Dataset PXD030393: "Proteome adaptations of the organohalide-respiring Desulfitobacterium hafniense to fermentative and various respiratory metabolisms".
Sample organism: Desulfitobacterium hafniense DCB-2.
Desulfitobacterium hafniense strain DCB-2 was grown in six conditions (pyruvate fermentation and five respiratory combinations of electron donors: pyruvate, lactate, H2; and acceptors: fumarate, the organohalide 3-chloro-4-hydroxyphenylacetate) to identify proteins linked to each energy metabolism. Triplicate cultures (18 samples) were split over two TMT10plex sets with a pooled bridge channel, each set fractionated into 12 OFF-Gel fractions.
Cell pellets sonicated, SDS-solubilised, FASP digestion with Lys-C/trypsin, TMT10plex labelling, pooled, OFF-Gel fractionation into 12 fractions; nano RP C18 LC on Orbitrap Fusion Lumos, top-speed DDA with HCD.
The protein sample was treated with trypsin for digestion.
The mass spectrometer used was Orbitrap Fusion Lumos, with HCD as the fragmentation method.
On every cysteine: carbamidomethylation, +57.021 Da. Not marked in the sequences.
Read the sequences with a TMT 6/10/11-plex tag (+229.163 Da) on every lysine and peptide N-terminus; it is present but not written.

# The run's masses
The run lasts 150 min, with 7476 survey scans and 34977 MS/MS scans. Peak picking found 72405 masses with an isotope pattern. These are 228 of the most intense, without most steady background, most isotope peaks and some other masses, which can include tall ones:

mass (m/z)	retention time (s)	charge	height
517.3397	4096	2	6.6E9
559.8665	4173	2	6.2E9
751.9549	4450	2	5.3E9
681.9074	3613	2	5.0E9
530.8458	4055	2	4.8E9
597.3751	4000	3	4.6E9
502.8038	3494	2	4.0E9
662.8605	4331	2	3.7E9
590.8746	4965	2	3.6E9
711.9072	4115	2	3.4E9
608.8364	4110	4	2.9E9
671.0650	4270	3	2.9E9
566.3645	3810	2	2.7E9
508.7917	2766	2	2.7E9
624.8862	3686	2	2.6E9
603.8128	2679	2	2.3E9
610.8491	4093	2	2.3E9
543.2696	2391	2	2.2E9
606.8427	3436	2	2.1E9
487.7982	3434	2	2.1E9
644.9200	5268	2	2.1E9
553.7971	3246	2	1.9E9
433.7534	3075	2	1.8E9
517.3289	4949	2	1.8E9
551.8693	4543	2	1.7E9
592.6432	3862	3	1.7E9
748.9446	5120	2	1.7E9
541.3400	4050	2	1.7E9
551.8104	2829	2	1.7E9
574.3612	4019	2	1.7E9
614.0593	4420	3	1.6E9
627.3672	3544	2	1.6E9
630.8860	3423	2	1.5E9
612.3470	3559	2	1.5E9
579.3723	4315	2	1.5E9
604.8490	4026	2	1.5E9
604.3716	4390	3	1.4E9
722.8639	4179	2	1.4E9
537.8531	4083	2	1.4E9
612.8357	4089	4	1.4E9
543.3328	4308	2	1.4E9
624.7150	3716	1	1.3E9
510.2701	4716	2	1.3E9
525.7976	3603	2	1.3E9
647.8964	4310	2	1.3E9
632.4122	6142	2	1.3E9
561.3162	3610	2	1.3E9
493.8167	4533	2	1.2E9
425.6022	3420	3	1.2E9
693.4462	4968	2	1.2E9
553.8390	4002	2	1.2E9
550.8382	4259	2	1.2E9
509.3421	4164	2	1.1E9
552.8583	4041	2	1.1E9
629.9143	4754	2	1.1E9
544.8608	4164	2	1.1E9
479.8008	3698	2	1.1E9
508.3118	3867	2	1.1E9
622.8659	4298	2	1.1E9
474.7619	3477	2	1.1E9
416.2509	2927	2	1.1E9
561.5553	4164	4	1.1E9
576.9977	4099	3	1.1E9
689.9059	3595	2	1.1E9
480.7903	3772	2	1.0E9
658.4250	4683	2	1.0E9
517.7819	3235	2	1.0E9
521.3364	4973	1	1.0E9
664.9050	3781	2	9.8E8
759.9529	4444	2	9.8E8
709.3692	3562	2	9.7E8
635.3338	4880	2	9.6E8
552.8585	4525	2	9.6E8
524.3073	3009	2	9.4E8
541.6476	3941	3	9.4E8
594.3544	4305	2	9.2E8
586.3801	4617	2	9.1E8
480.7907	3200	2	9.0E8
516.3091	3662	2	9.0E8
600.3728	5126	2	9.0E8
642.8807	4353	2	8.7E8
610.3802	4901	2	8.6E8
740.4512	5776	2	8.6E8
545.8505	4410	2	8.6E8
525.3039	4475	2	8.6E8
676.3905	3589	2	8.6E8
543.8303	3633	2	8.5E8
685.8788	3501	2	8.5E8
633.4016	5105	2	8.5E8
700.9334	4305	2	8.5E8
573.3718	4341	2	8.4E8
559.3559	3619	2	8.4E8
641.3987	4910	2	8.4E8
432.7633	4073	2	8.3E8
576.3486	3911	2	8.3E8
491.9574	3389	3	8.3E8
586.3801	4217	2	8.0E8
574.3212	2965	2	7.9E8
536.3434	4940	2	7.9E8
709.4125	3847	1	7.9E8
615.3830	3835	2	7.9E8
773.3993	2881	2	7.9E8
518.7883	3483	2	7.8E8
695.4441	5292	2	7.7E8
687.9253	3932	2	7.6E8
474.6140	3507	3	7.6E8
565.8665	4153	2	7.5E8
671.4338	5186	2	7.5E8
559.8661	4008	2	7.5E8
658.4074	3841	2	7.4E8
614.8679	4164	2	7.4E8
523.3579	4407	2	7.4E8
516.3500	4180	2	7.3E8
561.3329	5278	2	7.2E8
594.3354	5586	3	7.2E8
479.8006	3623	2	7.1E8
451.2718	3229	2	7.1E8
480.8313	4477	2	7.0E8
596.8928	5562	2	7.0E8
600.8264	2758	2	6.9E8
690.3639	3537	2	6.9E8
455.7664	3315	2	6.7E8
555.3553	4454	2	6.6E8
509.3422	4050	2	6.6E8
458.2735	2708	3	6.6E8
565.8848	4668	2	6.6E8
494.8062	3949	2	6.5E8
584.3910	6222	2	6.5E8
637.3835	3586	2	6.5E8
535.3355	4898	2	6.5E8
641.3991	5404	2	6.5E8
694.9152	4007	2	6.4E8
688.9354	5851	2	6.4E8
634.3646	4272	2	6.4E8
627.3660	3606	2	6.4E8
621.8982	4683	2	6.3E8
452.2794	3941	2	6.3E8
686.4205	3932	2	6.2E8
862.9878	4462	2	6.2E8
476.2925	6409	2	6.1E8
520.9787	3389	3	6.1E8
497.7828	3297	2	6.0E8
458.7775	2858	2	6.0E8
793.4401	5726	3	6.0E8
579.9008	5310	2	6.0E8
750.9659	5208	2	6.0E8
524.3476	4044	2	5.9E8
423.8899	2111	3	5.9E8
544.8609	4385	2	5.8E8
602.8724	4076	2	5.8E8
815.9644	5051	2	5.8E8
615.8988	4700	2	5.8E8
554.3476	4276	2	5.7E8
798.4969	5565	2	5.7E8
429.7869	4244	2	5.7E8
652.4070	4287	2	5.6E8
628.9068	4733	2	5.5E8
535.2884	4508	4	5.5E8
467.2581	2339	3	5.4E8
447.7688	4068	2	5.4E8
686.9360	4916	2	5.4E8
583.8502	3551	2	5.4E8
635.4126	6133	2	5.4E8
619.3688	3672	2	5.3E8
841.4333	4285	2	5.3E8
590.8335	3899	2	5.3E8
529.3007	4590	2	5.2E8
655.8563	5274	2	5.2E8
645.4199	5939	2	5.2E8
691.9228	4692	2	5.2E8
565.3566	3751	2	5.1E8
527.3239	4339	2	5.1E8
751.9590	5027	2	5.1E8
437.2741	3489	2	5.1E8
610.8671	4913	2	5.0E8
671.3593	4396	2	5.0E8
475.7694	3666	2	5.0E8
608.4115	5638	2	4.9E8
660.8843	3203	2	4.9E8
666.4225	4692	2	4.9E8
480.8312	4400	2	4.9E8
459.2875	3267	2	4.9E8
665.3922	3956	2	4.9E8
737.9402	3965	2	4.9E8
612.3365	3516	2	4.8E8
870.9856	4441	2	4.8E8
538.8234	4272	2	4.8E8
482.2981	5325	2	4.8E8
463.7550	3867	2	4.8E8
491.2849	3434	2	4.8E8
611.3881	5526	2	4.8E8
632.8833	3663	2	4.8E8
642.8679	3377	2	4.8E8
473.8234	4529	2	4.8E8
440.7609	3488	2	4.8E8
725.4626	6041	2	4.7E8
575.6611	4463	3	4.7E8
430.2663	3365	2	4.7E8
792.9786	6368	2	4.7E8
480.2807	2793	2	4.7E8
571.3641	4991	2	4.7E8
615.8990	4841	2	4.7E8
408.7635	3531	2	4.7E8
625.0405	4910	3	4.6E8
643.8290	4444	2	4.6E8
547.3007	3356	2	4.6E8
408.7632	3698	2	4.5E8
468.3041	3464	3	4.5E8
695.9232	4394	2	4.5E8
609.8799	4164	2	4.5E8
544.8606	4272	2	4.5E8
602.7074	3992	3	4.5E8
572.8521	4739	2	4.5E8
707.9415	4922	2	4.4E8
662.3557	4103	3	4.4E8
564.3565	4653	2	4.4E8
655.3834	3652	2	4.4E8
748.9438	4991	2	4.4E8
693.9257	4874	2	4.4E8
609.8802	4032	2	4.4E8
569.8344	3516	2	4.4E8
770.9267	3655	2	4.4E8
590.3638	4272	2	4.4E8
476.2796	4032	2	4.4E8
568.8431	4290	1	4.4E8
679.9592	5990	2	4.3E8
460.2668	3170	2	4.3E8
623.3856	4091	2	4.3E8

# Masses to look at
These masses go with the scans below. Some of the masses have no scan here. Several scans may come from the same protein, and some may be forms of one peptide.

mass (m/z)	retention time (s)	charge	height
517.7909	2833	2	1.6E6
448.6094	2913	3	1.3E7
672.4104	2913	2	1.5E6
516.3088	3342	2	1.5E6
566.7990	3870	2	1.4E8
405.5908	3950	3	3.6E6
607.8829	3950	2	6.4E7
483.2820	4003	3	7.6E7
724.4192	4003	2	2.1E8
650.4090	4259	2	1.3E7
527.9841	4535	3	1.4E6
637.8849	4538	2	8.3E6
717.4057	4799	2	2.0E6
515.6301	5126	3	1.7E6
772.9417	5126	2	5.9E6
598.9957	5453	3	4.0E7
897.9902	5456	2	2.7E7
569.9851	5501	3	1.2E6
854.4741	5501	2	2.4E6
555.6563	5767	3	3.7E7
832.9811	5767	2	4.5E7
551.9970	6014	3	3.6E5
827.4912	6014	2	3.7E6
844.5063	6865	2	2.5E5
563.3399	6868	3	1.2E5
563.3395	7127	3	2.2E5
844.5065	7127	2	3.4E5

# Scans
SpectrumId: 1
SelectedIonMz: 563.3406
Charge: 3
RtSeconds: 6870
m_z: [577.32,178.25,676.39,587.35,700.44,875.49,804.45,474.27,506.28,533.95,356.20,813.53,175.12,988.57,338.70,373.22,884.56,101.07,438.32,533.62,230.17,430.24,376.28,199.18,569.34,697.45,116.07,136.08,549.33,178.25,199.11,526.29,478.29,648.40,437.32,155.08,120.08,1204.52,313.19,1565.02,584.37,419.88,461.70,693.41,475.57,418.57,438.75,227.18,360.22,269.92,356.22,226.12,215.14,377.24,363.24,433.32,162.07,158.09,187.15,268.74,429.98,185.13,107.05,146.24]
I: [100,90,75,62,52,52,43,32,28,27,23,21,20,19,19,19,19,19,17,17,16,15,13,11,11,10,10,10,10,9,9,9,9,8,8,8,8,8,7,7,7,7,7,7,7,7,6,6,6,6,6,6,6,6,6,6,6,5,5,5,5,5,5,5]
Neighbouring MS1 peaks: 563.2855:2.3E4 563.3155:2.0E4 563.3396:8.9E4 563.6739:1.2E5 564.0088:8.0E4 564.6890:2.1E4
Proposed sequence: FQ(+0.98)AVQALILTPTR (99%)
Protein: ATP-dependent RNA helicase CshA (Dhaf_3118, B8G080)
Annotated peaks:
* 101.07 = Imm-Q
* 120.08 = Imm-F
* 158.09 = y1-NH3
* 175.12 = y1
* 185.13 = int. AL
* 187.15 = int. LT-CO
* 199.11 = int. TP
* 199.18 = int. LI-CO
* 215.14 = int. LT
* 227.18 = int. LI
* 230.17 = intact tag
* 313.19 = int. QAL
* 356.20 = y3-NH3
* 373.22 = y3
* 377.24 = b1
* 474.27 = y4
* 478.29 = a2
* 506.28 = b2
* 549.33 = a3
* 569.34 = y5-H2O
* 577.32 = b3
* 587.35 = y5
* 648.40 = a4
* 676.39 = b4
* 700.44 = y6
* 804.45 = b5
* 813.53 = y7
* 875.49 = b6
* 884.56 = y8
* 988.57 = b7

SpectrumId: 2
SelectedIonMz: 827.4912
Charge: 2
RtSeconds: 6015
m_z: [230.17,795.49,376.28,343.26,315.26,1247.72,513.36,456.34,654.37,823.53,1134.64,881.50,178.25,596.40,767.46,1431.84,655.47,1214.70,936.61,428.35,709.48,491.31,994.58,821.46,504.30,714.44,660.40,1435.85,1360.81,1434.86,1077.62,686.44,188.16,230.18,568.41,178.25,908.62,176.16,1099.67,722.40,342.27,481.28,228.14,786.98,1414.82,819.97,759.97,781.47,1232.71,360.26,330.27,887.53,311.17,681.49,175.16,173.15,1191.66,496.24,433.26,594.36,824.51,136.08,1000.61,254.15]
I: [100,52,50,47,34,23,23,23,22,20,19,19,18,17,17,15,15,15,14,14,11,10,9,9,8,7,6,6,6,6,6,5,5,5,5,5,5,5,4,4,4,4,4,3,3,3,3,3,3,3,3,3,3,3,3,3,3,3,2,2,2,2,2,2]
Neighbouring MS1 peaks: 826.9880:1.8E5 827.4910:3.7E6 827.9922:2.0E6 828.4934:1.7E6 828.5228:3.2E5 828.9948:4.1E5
Proposed sequence: IIGM(+15.99)INIYDK (99%)
Protein: ATP-dependent RNA helicase CshA (Dhaf_3118, B8G080)
Annotated peaks:
* 136.08 = Imm-Y
* 230.17 = intact tag
* 315.26 = a1
* 343.26 = b1
* 376.28 = y1
* 428.35 = a2
* 456.34 = b2
* 491.31 = y2
* 513.36 = b3
* 596.40 = b4-CH4SO
* 654.37 = y3
* 660.40 = b4
* 709.48 = b5-CH4SO
* 767.46 = y4
* 795.49 = prec-CH4SO++
* 823.53 = b6-CH4SO
* 881.50 = y5
* 887.53 = b6
* 936.61 = b7-CH4SO
* 994.58 = y6
* 1000.61 = b7
* 1077.62 = y7-CH4SO
* 1134.64 = y8-CH4SO
* 1214.70 = b9-CH4SO
* 1247.72 = y9-CH4SO

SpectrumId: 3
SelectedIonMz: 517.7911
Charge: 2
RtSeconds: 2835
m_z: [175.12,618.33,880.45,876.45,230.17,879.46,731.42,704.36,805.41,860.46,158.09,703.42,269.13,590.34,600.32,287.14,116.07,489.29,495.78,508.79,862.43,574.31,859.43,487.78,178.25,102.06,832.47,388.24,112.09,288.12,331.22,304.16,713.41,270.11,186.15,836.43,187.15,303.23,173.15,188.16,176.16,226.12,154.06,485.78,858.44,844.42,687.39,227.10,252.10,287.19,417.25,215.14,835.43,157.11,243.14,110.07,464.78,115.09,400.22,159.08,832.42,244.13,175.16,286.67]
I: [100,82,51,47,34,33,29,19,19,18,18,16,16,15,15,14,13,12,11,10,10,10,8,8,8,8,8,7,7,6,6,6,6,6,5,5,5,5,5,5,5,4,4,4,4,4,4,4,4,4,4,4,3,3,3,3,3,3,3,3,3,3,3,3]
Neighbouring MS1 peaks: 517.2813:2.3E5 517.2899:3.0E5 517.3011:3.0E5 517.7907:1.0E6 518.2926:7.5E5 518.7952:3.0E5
Proposed sequence: TGQ(+0.98)TIER (95%)
Protein: ATP-dependent Clp protease proteolytic subunit 2 (clpP2, Q24S49)
Annotated peaks:
* 102.06 = Imm-E
* 112.09 = Imm-R-NH3
* 157.11 = y1-H2O
* 158.09 = y1-NH3
* 175.12 = y1
* 187.15 = int. TI-CO
* 215.14 = int. TI
* 230.17 = intact tag
* 243.14 = int. IE
* 270.11 = int. GQ(+0.98)T-H2O
* 287.14 = y2-NH3
* 288.12 = int. GQ(+0.98)T
* 303.23 = a1
* 304.16 = y2
* 331.22 = b1
* 388.24 = b2
* 400.22 = y3-NH3
* 417.25 = y3
* 489.29 = a3
* 508.79 = prec-H2O++
* 590.34 = a4
* 600.32 = b4-H2O
* 618.33 = b4
* 703.42 = a5
* 704.36 = y6
* 713.41 = b5-H2O
* 731.42 = b5
* 832.47 = a6
* 860.46 = b6

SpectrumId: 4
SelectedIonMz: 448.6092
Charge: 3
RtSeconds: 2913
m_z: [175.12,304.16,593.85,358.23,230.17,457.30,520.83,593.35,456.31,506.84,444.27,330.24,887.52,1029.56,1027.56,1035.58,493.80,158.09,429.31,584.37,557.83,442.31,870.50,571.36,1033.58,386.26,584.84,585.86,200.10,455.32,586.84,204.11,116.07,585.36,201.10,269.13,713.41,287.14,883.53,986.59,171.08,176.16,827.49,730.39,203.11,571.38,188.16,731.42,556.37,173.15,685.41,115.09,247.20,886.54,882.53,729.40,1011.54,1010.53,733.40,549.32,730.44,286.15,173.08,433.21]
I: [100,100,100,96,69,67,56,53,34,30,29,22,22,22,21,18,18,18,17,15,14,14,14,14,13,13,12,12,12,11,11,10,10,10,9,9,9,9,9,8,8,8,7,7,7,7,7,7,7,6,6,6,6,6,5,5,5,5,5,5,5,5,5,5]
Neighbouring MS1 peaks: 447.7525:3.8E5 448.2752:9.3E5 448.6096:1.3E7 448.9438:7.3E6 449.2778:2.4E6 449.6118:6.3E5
Proposed sequence: QVPKEER (98%)
Protein: ATP-dependent RNA helicase CshA (Dhaf_3118, B8G080)
Annotated peaks:
* 158.09 = y1-NH3
* 175.12 = y1
* 230.17 = intact tag
* 286.15 = y2-H2O
* 287.14 = y2-NH3
* 304.16 = y2
* 330.24 = a1
* 358.23 = b1
* 429.31 = a2
* 433.21 = y3
* 444.27 = y5++
* 455.32 = int. PK
* 456.31 = b4++
* 457.30 = b2
* 493.80 = y6++
* 520.83 = b5++
* 584.37 = int. PKE
* 585.36 = b6++
* 585.86 = b6++ 13C
* 713.41 = int. PKEE
* 870.50 = y5-NH3
* 887.52 = y5
* 986.59 = y6

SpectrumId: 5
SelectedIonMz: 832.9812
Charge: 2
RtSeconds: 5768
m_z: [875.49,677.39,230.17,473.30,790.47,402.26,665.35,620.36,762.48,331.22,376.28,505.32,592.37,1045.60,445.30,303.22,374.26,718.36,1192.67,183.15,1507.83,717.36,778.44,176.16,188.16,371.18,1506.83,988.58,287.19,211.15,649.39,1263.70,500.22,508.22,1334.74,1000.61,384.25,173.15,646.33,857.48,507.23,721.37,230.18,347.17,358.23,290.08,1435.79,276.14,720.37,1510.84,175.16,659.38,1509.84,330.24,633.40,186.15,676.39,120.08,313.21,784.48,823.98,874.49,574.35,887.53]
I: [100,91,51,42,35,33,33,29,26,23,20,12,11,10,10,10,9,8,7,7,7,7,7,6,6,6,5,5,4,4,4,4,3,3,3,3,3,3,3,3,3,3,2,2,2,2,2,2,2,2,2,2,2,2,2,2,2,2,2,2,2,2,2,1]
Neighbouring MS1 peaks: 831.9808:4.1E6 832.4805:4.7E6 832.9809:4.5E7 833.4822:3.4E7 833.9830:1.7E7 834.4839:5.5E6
Proposed sequence: TAAFGIPICEK (99%)
Protein: ATP-dependent RNA helicase CshA (Dhaf_3118, B8G080)
Annotated peaks:
* 120.08 = Imm-F
* 183.15 = int. IP-CO
* 211.15 = int. IP
* 230.17 = intact tag
* 276.14 = int. AFG
* 290.08 = int. CE
* 303.22 = a1
* 331.22 = b1
* 347.17 = int. AAFG
* 371.18 = int. PIC
* 374.26 = a2
* 376.28 = y1
* 384.25 = b2-H2O
* 402.26 = b2
* 445.30 = a3
* 473.30 = b3
* 500.22 = int. PICE
* 505.32 = y2
* 592.37 = a4
* 620.36 = b4
* 649.39 = a5
* 659.38 = b5-H2O
* 665.35 = y3
* 677.39 = b5
* 762.48 = a6
* 778.44 = y4
* 790.47 = b6
* 823.98 = prec-H2O++
* 857.48 = y5-H2O
* 875.49 = y5
* 887.53 = b7
* 988.58 = y6
* 1000.61 = b8
* 1045.60 = y7
* 1192.67 = y8
* 1263.70 = y9
* 1334.74 = y10

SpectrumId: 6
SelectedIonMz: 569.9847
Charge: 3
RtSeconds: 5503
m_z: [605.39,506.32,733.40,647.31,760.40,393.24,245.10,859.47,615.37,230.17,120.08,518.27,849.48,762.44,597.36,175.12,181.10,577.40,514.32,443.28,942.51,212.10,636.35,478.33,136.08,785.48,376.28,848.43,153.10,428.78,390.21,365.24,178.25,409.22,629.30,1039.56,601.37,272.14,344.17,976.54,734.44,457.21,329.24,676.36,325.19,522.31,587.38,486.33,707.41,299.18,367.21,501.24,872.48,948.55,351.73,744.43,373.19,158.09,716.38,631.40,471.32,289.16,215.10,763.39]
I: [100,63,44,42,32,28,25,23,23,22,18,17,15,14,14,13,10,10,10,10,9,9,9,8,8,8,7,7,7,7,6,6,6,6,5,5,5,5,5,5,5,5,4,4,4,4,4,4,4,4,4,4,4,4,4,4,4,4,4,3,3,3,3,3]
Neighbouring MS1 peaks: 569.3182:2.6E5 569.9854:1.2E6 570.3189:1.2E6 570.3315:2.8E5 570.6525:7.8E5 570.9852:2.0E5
Proposed sequence: YLVPM(+15.99)VIEQTNR (98%)
Protein: ATP-dependent Clp protease proteolytic subunit 2 (clpP2, Q24S49)
Annotated peaks:
* 136.08 = Imm-Y
* 158.09 = y1-NH3
* 175.12 = y1
* 230.17 = intact tag
* 245.10 = int. PM(+15.99)
* 272.14 = y2-NH3
* 289.16 = y2
* 344.17 = int. VPM(+15.99)
* 365.24 = a1
* 373.19 = y3-NH3
* 390.21 = y3
* 393.24 = b1
* 478.33 = a2
* 501.24 = y4-NH3
* 506.32 = b2
* 518.27 = y4
* 577.40 = a3
* 587.38 = b3-H2O
* 605.39 = b3
* 629.30 = y5-H2O
* 647.31 = y5
* 760.40 = y6
* 785.48 = b5-CH4SO
* 849.48 = b5
* 859.47 = y7
* 942.51 = y8-CH4SO
* 948.55 = b6
* 1039.56 = y9-CH4SO

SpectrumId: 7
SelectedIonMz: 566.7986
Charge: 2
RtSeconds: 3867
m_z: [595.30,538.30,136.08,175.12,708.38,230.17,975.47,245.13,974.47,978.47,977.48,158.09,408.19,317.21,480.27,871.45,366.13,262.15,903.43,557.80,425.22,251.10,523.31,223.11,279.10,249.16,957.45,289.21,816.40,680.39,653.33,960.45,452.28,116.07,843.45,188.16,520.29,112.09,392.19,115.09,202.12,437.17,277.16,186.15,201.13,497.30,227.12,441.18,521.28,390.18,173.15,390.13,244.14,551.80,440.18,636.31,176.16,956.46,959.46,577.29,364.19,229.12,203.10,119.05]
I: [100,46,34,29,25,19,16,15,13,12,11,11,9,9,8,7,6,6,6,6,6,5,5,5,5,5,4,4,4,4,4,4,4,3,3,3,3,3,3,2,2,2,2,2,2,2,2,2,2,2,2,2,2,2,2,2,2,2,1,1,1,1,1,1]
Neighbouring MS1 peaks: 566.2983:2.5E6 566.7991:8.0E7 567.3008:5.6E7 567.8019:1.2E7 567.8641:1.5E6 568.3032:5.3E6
Proposed sequence: SYDIYSR (99%)
Protein: ATP-dependent Clp protease proteolytic subunit 2 (clpP2, Q24S49)
Annotated peaks:
* 112.09 = Imm-R-NH3
* 136.08 = Imm-Y
* 158.09 = y1-NH3
* 175.12 = y1
* 201.13 = int. DI-CO
* 223.11 = int. YS-CO
* 229.12 = int. DI
* 230.17 = intact tag
* 244.14 = y2-H2O
* 245.13 = y2-NH3
* 249.16 = int. IY-CO
* 251.10 = int. YS
* 262.15 = y2
* 277.16 = int. IY
* 279.10 = int. YD
* 289.21 = a1
* 317.21 = b1
* 364.19 = int. IYS
* 392.19 = int. YDI
* 408.19 = y3-NH3
* 425.22 = y3
* 452.28 = a2
* 480.27 = b2
* 520.29 = y4-H2O
* 521.28 = y4-NH3
* 538.30 = y4
* 557.80 = prec-H2O++
* 577.29 = b3-H2O
* 595.30 = b3
* 636.31 = y5-NH3
* 653.33 = y5
* 680.39 = a4
* 708.38 = b4
* 816.40 = y6
* 843.45 = a5
* 871.45 = b5

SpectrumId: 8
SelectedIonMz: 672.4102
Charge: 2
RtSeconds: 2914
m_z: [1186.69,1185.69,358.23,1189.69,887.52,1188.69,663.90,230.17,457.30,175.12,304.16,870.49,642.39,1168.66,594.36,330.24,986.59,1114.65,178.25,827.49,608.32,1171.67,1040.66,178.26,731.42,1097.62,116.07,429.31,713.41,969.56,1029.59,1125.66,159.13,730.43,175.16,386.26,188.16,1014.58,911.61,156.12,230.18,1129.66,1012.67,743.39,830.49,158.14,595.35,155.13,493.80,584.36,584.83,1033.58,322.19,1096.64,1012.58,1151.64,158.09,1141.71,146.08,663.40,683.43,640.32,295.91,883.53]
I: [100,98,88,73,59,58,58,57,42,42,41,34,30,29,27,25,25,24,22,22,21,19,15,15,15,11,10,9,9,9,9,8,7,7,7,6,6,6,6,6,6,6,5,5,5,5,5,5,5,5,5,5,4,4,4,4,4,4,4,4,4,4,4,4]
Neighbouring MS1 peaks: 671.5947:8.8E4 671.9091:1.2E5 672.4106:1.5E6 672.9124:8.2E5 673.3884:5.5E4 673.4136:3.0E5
Same neutral mass as scan 4, at another charge and at about the same time. Shared peaks include that scan's b1, b2, y1, y2, y5, y6 and y6++.
Proposed sequence: QVPKEER (90%)
Protein: ATP-dependent RNA helicase CshA (Dhaf_3118, B8G080)
Annotated peaks:
* 158.09 = y1-NH3
* 175.12 = y1
* 230.17 = intact tag
* 304.16 = y2
* 330.24 = a1
* 358.23 = b1
* 429.31 = a2
* 457.30 = b2
* 493.80 = y6++
* 584.36 = int. PKE
* 663.40 = prec-H2O++
* 663.90 = prec-NH3++
* 683.43 = int. VPKE
* 713.41 = int. PKEE
* 870.49 = y5-NH3
* 887.52 = y5
* 911.61 = b4
* 969.56 = y6-NH3
* 986.59 = y6
* 1012.67 = a5
* 1040.66 = b5

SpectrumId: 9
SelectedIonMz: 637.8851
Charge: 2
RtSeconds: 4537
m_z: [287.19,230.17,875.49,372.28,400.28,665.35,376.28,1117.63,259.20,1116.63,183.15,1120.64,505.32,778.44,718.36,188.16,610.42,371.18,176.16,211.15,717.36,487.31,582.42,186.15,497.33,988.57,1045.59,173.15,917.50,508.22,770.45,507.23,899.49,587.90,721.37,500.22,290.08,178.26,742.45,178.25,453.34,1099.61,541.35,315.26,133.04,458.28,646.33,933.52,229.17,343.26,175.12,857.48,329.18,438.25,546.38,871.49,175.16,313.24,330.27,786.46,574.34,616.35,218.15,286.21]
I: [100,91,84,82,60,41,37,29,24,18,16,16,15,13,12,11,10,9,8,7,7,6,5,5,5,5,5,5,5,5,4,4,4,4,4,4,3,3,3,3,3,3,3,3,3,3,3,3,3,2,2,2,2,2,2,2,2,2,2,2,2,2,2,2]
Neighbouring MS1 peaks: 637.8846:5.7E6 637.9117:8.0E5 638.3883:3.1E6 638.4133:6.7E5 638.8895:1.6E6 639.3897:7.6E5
Relative to scan 5, the neutral mass is about 390.19 Da lighter. Recurring here: that scan's y1, y2, y3, y4, y5 and y6. Shifted by that mass: scan 5's b5 to 287.19 (b1 here), b6 to 400.28 (b2 here), b7 to 497.33 (b3 here), b8 to 610.42 (b4 here).
Proposed sequence: GIPICEK (99%)
Protein: ATP-dependent RNA helicase CshA (Dhaf_3118, B8G080)
Annotated peaks:
* 133.04 = Imm-C(cam)
* 183.15 = int. IP-CO
* 211.15 = int. IP
* 230.17 = intact tag
* 259.20 = a1
* 287.19 = b1
* 290.08 = int. CE
* 371.18 = int. PIC
* 372.28 = a2
* 376.28 = y1
* 400.28 = b2
* 438.25 = y5++
* 487.31 = y2-H2O
* 497.33 = b3
* 500.22 = int. PICE
* 505.32 = y2
* 582.42 = a4
* 610.42 = b4
* 665.35 = y3
* 742.45 = a5
* 770.45 = b5
* 778.44 = y4
* 857.48 = y5-H2O
* 871.49 = a6
* 875.49 = y5
* 899.49 = b6
* 988.57 = y6

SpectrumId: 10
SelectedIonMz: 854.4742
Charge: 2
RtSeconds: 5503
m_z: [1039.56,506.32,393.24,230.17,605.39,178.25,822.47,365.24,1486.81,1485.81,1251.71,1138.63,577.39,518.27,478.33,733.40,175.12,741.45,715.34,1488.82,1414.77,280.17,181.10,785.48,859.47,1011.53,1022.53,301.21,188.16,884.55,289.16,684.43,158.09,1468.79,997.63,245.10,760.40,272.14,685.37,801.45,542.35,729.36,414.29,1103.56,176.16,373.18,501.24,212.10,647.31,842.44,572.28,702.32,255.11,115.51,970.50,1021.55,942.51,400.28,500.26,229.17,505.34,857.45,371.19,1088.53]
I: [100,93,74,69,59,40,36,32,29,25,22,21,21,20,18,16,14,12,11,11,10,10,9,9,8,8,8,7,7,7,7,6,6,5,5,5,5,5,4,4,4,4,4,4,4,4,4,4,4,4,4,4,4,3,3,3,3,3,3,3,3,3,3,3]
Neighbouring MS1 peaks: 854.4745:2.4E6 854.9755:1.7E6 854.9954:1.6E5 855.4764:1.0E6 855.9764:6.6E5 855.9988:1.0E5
Same neutral mass as scan 6, in a different charge state and at about the same time. The peaks in common include scan 6's b2, b3, y1, y2, y4, y5, y6 and y7.
Proposed sequence: YLVPM(+15.99)VIEQTNR (95%)
Protein: ATP-dependent Clp protease proteolytic subunit 2 (clpP2, Q24S49)
Annotated peaks:
* 158.09 = y1-NH3
* 175.12 = y1
* 230.17 = intact tag
* 245.10 = int. PM(+15.99)
* 272.14 = y2-NH3
* 289.16 = y2
* 365.24 = a1
* 371.19 = int. IEQ
* 373.18 = y3-NH3
* 393.24 = b1
* 478.33 = a2
* 500.26 = y4-H2O
* 501.24 = y4-NH3
* 506.32 = b2
* 518.27 = y4
* 577.39 = a3
* 605.39 = b3
* 647.31 = y5
* 684.43 = b4-H2O
* 760.40 = y6
* 785.48 = b5-CH4SO
* 822.47 = prec-CH4SO++
* 842.44 = y7-NH3
* 859.47 = y7
* 884.55 = b6-CH4SO
* 942.51 = y8-CH4SO
* 997.63 = b7-CH4SO
* 1039.56 = y9-CH4SO
* 1103.56 = y9
* 1138.63 = y10-CH4SO
* 1251.71 = y11-CH4SO

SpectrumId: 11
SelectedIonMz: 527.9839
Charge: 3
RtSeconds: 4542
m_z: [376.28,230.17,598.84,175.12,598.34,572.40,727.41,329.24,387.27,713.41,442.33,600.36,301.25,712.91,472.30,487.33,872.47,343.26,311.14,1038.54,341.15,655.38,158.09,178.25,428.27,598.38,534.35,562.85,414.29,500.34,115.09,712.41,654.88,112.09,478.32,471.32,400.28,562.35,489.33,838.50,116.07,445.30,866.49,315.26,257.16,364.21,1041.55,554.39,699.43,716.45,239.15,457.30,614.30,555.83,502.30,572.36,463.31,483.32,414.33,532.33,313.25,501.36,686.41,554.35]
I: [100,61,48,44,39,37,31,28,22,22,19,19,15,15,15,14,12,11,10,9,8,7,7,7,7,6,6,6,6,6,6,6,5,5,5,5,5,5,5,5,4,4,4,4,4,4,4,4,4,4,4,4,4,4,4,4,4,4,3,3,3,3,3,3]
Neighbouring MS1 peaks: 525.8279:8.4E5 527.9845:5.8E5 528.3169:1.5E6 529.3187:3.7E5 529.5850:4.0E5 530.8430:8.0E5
Proposed sequence: LQ(+0.98)QVRPQDIVR (95%) / LQQ(+0.98)VRPQDIVR (5%)
Protein: ATP-dependent RNA helicase CshA (Dhaf_3118, B8G080)
Annotated peaks (first sequence):
* 112.09 = Imm-R-NH3
* 158.09 = y1-NH3
* 175.12 = y1
* 230.17 = intact tag
* 257.16 = y2-NH3
* 315.26 = a1
* 341.15 = int. PQD
* 343.26 = b1
* 364.21 = y6++
* 387.27 = y3
* 428.27 = b5++
* 472.30 = b2
* 502.30 = y4
* 555.83 = y9++
* 572.36 = a3
* 598.34 = b8++
* 598.84 = b8++ 13C
* 600.36 = b3
* 654.88 = b9++
* 655.38 = b9++ 13C
* 699.43 = b4
* 727.41 = y6
* 838.50 = b5-NH3
* 866.49 = y7-NH3

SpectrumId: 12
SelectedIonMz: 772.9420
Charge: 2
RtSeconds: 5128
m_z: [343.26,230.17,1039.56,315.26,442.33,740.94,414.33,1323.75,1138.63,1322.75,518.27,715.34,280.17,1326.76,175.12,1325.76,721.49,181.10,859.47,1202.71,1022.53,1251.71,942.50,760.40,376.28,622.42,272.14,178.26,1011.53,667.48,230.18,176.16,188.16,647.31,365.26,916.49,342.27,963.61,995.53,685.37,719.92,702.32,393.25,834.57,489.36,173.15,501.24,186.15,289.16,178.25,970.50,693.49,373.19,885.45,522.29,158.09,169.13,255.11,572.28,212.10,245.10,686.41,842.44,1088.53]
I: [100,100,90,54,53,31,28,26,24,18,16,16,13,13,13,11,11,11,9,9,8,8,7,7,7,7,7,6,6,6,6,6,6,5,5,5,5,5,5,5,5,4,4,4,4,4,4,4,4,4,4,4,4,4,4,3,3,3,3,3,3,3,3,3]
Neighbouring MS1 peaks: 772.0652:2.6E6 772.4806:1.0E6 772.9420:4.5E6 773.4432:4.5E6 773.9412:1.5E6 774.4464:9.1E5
Relative to scan 6, this peptide measures about 163.06 Da lighter. Shared peaks include that scan's y1, y2, y4, y5, y6 and y7. Moved by the same mass: that scan's b2 to 343.26 (b1 here), b3 to 442.33 (b2 here), b5 to 686.41 (b4 here).
Proposed sequence: LVPM(+15.99)VIEQTNR (95%)
Protein: ATP-dependent Clp protease proteolytic subunit 2 (clpP2, Q24S49)
Annotated peaks:
* 158.09 = y1-NH3
* 175.12 = y1
* 230.17 = intact tag
* 272.14 = y2-NH3
* 289.16 = y2
* 315.26 = a1
* 343.26 = b1
* 373.19 = y3-NH3
* 414.33 = a2
* 442.33 = b2
* 501.24 = y4-NH3
* 518.27 = y4
* 622.42 = b4-CH4SO
* 647.31 = y5
* 686.41 = b4
* 721.49 = b5-CH4SO
* 740.94 = prec-CH4SO++
* 760.40 = y6
* 834.57 = b6-CH4SO
* 842.44 = y7-NH3
* 859.47 = y7
* 942.50 = y8-CH4SO
* 963.61 = b7-CH4SO
* 1039.56 = y9-CH4SO
* 1138.63 = y10-CH4SO

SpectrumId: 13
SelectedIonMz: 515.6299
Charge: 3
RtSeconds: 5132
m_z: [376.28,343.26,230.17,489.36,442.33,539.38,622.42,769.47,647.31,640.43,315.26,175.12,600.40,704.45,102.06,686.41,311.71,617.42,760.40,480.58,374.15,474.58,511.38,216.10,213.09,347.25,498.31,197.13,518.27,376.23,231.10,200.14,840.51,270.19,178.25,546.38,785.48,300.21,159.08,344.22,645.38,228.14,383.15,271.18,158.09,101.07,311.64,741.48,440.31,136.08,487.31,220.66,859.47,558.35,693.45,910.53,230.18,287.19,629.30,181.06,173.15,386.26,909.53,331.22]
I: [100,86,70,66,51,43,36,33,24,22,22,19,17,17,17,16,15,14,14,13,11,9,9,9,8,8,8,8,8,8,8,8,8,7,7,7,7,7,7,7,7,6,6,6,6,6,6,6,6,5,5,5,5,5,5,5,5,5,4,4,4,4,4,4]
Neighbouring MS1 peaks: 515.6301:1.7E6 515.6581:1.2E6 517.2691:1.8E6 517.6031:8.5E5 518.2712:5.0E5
Same neutral mass as scan 12, in a different charge state and at about the same time. Shared peaks include scan 12's b1, b2, b4, y1, y4, y5, y6 and y7.
Proposed sequence: LVPM(+15.99)VIEQTNR (99%)
Protein: ATP-dependent Clp protease proteolytic subunit 2 (clpP2, Q24S49)
Annotated peaks:
* 101.07 = Imm-Q
* 102.06 = Imm-E
* 158.09 = y1-NH3
* 175.12 = y1
* 230.17 = intact tag
* 315.26 = a1
* 343.26 = b1
* 442.33 = b2
* 511.38 = a3
* 518.27 = y4
* 539.38 = b3
* 622.42 = b4-CH4SO
* 629.30 = y5-H2O
* 647.31 = y5
* 686.41 = b4
* 760.40 = y6
* 785.48 = b5
* 859.47 = y7

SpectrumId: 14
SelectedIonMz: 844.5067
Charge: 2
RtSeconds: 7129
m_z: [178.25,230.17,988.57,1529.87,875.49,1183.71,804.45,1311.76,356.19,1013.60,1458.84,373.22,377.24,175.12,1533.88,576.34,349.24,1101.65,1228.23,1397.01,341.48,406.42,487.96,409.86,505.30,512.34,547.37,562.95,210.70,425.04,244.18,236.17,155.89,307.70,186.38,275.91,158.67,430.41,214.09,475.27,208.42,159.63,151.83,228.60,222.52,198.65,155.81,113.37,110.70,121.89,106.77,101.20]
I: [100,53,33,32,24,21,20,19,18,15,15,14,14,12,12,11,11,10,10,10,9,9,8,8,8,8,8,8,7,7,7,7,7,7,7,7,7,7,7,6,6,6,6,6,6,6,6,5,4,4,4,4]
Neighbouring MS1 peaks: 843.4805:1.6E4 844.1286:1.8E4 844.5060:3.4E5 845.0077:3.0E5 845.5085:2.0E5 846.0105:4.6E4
The same neutral mass as scan 1, in a different charge state, but 4 min later. A modification may sit on another residue here, which would move the fragments between the two sites. The peaks in common include that scan's b1, b5, b6, b7, y1 and y3.
Proposed sequence: FQAVQ(+0.98)ALILTPTR (99%)
Protein: ATP-dependent RNA helicase CshA (Dhaf_3118, B8G080)
Annotated peaks:
* 175.12 = y1
* 230.17 = intact tag
* 349.24 = a1
* 356.19 = y3-NH3
* 373.22 = y3
* 377.24 = b1
* 505.30 = b2
* 576.34 = b3
* 804.45 = b5
* 875.49 = b6
* 988.57 = b7
* 1013.60 = y9
* 1101.65 = b8
* 1183.71 = y11
* 1311.76 = y12

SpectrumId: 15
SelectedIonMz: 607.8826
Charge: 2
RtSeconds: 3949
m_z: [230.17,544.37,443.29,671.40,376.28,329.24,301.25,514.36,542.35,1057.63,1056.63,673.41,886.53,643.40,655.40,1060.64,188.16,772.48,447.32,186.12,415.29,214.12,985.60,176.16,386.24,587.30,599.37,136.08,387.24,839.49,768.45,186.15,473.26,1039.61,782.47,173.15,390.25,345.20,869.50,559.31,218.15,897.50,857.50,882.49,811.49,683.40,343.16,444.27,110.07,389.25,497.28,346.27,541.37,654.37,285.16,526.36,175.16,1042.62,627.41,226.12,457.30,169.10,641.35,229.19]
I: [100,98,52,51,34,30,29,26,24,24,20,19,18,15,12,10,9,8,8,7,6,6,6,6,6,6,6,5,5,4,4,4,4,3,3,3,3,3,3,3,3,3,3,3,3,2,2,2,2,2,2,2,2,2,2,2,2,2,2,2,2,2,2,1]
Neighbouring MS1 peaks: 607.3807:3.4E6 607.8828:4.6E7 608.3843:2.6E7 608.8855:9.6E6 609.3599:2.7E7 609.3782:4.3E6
Proposed sequence: VNVEPAK (99%)
Protein: ATP-dependent RNA helicase CshA (Dhaf_3118, B8G080)
Annotated peaks:
* 169.10 = int. PA
* 186.12 = int. NV-CO
* 214.12 = int. NV
* 230.17 = intact tag
* 301.25 = a1
* 329.24 = b1
* 343.16 = int. NVE
* 376.28 = y1
* 415.29 = a2
* 443.29 = b2
* 447.32 = y2
* 514.36 = a3
* 526.36 = y3-H2O
* 542.35 = b3
* 544.37 = y3
* 599.37 = prec-NH3++
* 643.40 = a4
* 654.37 = b4-NH3
* 655.40 = y4-H2O
* 671.40 = b4
* 673.41 = y4
* 768.45 = b5
* 772.48 = y5
* 811.49 = a6
* 839.49 = b6
* 869.50 = y6-NH3
* 886.53 = y6

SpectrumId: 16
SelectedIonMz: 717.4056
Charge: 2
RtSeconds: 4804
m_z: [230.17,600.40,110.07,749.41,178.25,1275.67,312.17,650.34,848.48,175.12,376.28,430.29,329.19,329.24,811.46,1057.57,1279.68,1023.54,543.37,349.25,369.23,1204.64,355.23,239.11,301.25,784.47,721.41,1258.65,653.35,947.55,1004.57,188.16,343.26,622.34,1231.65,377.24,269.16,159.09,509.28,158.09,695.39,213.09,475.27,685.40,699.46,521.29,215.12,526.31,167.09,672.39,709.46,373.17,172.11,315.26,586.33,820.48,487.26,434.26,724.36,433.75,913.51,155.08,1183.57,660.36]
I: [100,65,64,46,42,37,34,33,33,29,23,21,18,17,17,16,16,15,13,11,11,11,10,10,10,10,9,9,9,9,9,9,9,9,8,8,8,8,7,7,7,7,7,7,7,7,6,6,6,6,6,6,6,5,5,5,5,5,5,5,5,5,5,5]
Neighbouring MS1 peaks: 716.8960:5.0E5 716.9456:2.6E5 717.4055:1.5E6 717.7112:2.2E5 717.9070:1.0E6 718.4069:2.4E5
Proposed sequence: FGSQ(+0.98)VVVGTPGR (99%)
Protein: ATP-dependent RNA helicase CshA (Dhaf_3118, B8G080)
Annotated peaks:
* 158.09 = y1-NH3
* 175.12 = y1
* 215.12 = y2-NH3
* 230.17 = intact tag
* 312.17 = y3-NH3
* 329.19 = y3
* 349.25 = a1
* 355.23 = int. VVVG
* 373.17 = int. GSQ(+0.98)V
* 377.24 = b1
* 434.26 = b2
* 487.26 = y5
* 521.29 = b3
* 586.33 = y6
* 622.34 = a4
* 650.34 = b4
* 685.40 = y7
* 721.41 = a5
* 749.41 = b5
* 784.47 = y8
* 820.48 = a6
* 848.48 = b6
* 913.51 = y9
* 947.55 = b7
* 1004.57 = b8
* 1057.57 = y11

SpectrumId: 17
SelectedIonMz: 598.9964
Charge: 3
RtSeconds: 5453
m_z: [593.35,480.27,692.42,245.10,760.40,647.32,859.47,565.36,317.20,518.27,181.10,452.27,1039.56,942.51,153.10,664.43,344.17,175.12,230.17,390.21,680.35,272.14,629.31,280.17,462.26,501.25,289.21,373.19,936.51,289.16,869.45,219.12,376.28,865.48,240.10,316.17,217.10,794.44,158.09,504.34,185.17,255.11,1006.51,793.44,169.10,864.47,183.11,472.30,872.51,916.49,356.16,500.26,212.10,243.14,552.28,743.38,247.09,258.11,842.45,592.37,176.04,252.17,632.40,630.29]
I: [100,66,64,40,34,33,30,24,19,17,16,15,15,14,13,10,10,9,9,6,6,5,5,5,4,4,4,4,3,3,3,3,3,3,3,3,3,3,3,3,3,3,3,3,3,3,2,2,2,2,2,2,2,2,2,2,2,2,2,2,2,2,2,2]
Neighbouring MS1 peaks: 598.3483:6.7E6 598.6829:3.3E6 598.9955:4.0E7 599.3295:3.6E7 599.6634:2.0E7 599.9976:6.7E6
Against scan 10, this peptide measures about 87.03 Da heavier. The peaks in common include scan 10's y1, y2, y4, y5, y6 and y7. Shifted by that mass: that scan's b1 to 480.27 (b2 here), b2 to 593.35 (b3 here), b3 to 692.42 (b4 here).
Proposed sequence: SYLVPM(+15.99)VIEQTNR (99%)
Protein: ATP-dependent Clp protease proteolytic subunit 2 (clpP2, Q24S49)
Annotated peaks:
* 158.09 = y1-NH3
* 175.12 = y1
* 217.10 = int. PM(+15.99)-CO
* 230.17 = intact tag
* 240.10 = int. EQ-H2O
* 243.14 = int. IE
* 245.10 = int. PM(+15.99)
* 258.11 = int. EQ
* 272.14 = y2-NH3
* 289.16 = y2
* 289.21 = a1
* 317.20 = b1
* 344.17 = int. VPM(+15.99)
* 373.19 = y3-NH3
* 390.21 = y3
* 452.27 = a2
* 462.26 = b2-H2O
* 480.27 = b2
* 500.26 = y4-H2O
* 501.25 = y4-NH3
* 518.27 = y4
* 552.28 = y9++
* 565.36 = a3
* 593.35 = b3
* 629.31 = y5-H2O
* 630.29 = y5-NH3
* 647.32 = y5
* 664.43 = a4
* 692.42 = b4
* 743.38 = y6-NH3
* 760.40 = y6
* 842.45 = y7-NH3
* 859.47 = y7
* 872.51 = b6-CH4SO
* 936.51 = b6
* 942.51 = y8-CH4SO
* 1006.51 = y8
* 1039.56 = y9-CH4SO

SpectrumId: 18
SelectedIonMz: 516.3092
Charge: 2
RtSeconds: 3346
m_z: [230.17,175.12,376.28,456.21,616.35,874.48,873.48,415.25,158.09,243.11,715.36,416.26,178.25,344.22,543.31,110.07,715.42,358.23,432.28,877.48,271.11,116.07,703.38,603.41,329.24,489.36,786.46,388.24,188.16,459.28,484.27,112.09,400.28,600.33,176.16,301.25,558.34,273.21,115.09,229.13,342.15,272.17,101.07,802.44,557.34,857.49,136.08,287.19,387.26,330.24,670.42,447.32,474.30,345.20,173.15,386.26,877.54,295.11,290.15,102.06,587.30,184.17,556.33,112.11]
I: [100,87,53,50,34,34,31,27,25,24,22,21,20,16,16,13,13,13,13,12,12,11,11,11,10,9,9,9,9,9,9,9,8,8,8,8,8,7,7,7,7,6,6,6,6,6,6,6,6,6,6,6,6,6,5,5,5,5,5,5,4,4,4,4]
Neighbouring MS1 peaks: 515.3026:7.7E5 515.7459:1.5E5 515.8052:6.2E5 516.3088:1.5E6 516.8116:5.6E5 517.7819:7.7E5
Proposed sequence: VATDVAAR (98%)
Protein: ATP-dependent RNA helicase CshA (Dhaf_3118, B8G080)
Annotated peaks:
* 112.09 = Imm-R-NH3
* 158.09 = y1-NH3
* 175.12 = y1
* 229.13 = y2-NH3
* 230.17 = intact tag
* 301.25 = a1
* 329.24 = b1
* 400.28 = b2
* 416.26 = y4
* 616.35 = b4
* 703.38 = y7
* 715.42 = b5
* 786.46 = b6
* 857.49 = b7

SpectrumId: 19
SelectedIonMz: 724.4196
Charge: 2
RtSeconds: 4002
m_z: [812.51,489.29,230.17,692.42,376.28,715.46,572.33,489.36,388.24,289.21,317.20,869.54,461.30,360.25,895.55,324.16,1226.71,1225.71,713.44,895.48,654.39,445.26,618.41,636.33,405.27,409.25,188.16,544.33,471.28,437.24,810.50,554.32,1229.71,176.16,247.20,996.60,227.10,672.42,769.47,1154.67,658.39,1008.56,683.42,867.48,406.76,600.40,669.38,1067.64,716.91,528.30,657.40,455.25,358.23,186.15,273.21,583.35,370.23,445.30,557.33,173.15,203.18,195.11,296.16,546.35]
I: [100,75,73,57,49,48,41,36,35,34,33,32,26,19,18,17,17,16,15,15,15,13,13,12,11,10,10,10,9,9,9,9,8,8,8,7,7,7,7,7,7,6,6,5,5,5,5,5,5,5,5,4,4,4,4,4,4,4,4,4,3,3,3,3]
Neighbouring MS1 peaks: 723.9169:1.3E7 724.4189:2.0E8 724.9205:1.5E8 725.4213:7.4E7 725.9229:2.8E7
Proposed sequence: SATM(+15.99)PPEIK (99%)
Protein: ATP-dependent RNA helicase CshA (Dhaf_3118, B8G080)
Annotated peaks:
* 195.11 = int. PP
* 227.10 = int. PE
* 230.17 = intact tag
* 289.21 = a1
* 317.20 = b1
* 324.16 = int. PPE
* 358.23 = y4++
* 360.25 = a2
* 370.23 = b2-H2O
* 376.28 = y1
* 388.24 = b2
* 406.76 = y5++
* 437.24 = int. PPEI
* 461.30 = a3
* 471.28 = b3-H2O
* 489.29 = b3
* 489.36 = y2
* 572.33 = b4-CH4SO
* 600.40 = y3-H2O
* 618.41 = y3
* 636.33 = b4
* 669.38 = b5-CH4SO
* 692.42 = prec-CH4SO++
* 715.46 = y4
* 812.51 = y5
* 895.48 = b7-CH4SO
* 895.55 = y6-CH4SO
* 996.60 = y7-CH4SO
* 1008.56 = b8-CH4SO
* 1067.64 = y8-CH4SO

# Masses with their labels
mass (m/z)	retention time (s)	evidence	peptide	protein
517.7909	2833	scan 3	TGQ(+0.98)TIER	clpP2
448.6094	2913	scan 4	QVPKEER	ATP-dependent RNA helicase CshA (B8G080)
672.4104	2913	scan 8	QVPKEER	ATP-dependent RNA helicase CshA (B8G080)
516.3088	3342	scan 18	VATDVAAR	ATP-dependent RNA helicase CshA (B8G080)
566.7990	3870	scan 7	SYDIYSR	clpP2
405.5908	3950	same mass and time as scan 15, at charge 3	VNVEPAK	ATP-dependent RNA helicase CshA (B8G080)
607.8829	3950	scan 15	VNVEPAK	ATP-dependent RNA helicase CshA (B8G080)
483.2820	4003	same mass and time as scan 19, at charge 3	SATM(+15.99)PPEIK	ATP-dependent RNA helicase CshA (B8G080)
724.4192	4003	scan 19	SATM(+15.99)PPEIK	ATP-dependent RNA helicase CshA (B8G080)
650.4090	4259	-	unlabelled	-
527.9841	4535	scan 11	LQ(+0.98)QVRPQDIVR (site uncertain)	ATP-dependent RNA helicase CshA (B8G080)
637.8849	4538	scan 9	GIPICEK	ATP-dependent RNA helicase CshA (B8G080)
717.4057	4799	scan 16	FGSQ(+0.98)VVVGTPGR	ATP-dependent RNA helicase CshA (B8G080)
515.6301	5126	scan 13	LVPM(+15.99)VIEQTNR	clpP2
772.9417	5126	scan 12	LVPM(+15.99)VIEQTNR	clpP2
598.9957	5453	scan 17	SYLVPM(+15.99)VIEQTNR	clpP2
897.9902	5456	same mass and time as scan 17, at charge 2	SYLVPM(+15.99)VIEQTNR	clpP2
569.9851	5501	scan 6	YLVPM(+15.99)VIEQTNR	clpP2
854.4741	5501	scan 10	YLVPM(+15.99)VIEQTNR	clpP2
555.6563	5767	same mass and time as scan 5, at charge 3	TAAFGIPICEK	ATP-dependent RNA helicase CshA (B8G080)
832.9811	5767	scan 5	TAAFGIPICEK	ATP-dependent RNA helicase CshA (B8G080)
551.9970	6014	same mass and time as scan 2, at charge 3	IIGM(+15.99)INIYDK	ATP-dependent RNA helicase CshA (B8G080)
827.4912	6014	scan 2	IIGM(+15.99)INIYDK	ATP-dependent RNA helicase CshA (B8G080)
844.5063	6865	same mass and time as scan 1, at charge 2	FQ(+0.98)AVQALILTPTR	ATP-dependent RNA helicase CshA (B8G080)
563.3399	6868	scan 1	FQ(+0.98)AVQALILTPTR	ATP-dependent RNA helicase CshA (B8G080)
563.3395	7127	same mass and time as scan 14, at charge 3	FQAVQ(+0.98)ALILTPTR	ATP-dependent RNA helicase CshA (B8G080)
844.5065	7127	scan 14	FQAVQ(+0.98)ALILTPTR	ATP-dependent RNA helicase CshA (B8G080)

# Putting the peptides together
- Scans 1, 2, 4, 5, 8, 9, 11, 14, 15, 16, 18 and 19: 10 peptides of ATP-dependent RNA helicase CshA (Dhaf_3118, B8G080). These scans cover residues 58-68, 73-85, 124-135, 176-182, 188-196, 301-308, 463-473, 485-494 and 522-528 of its 530 residues.
- Scans 3, 6, 7, 10, 12, 13 and 17: 5 peptides of ATP-dependent Clp protease proteolytic subunit 2 (clpP2, Q24S49). These scans cover residues 2-14, 18-24 and 162-168 of its 202 residues.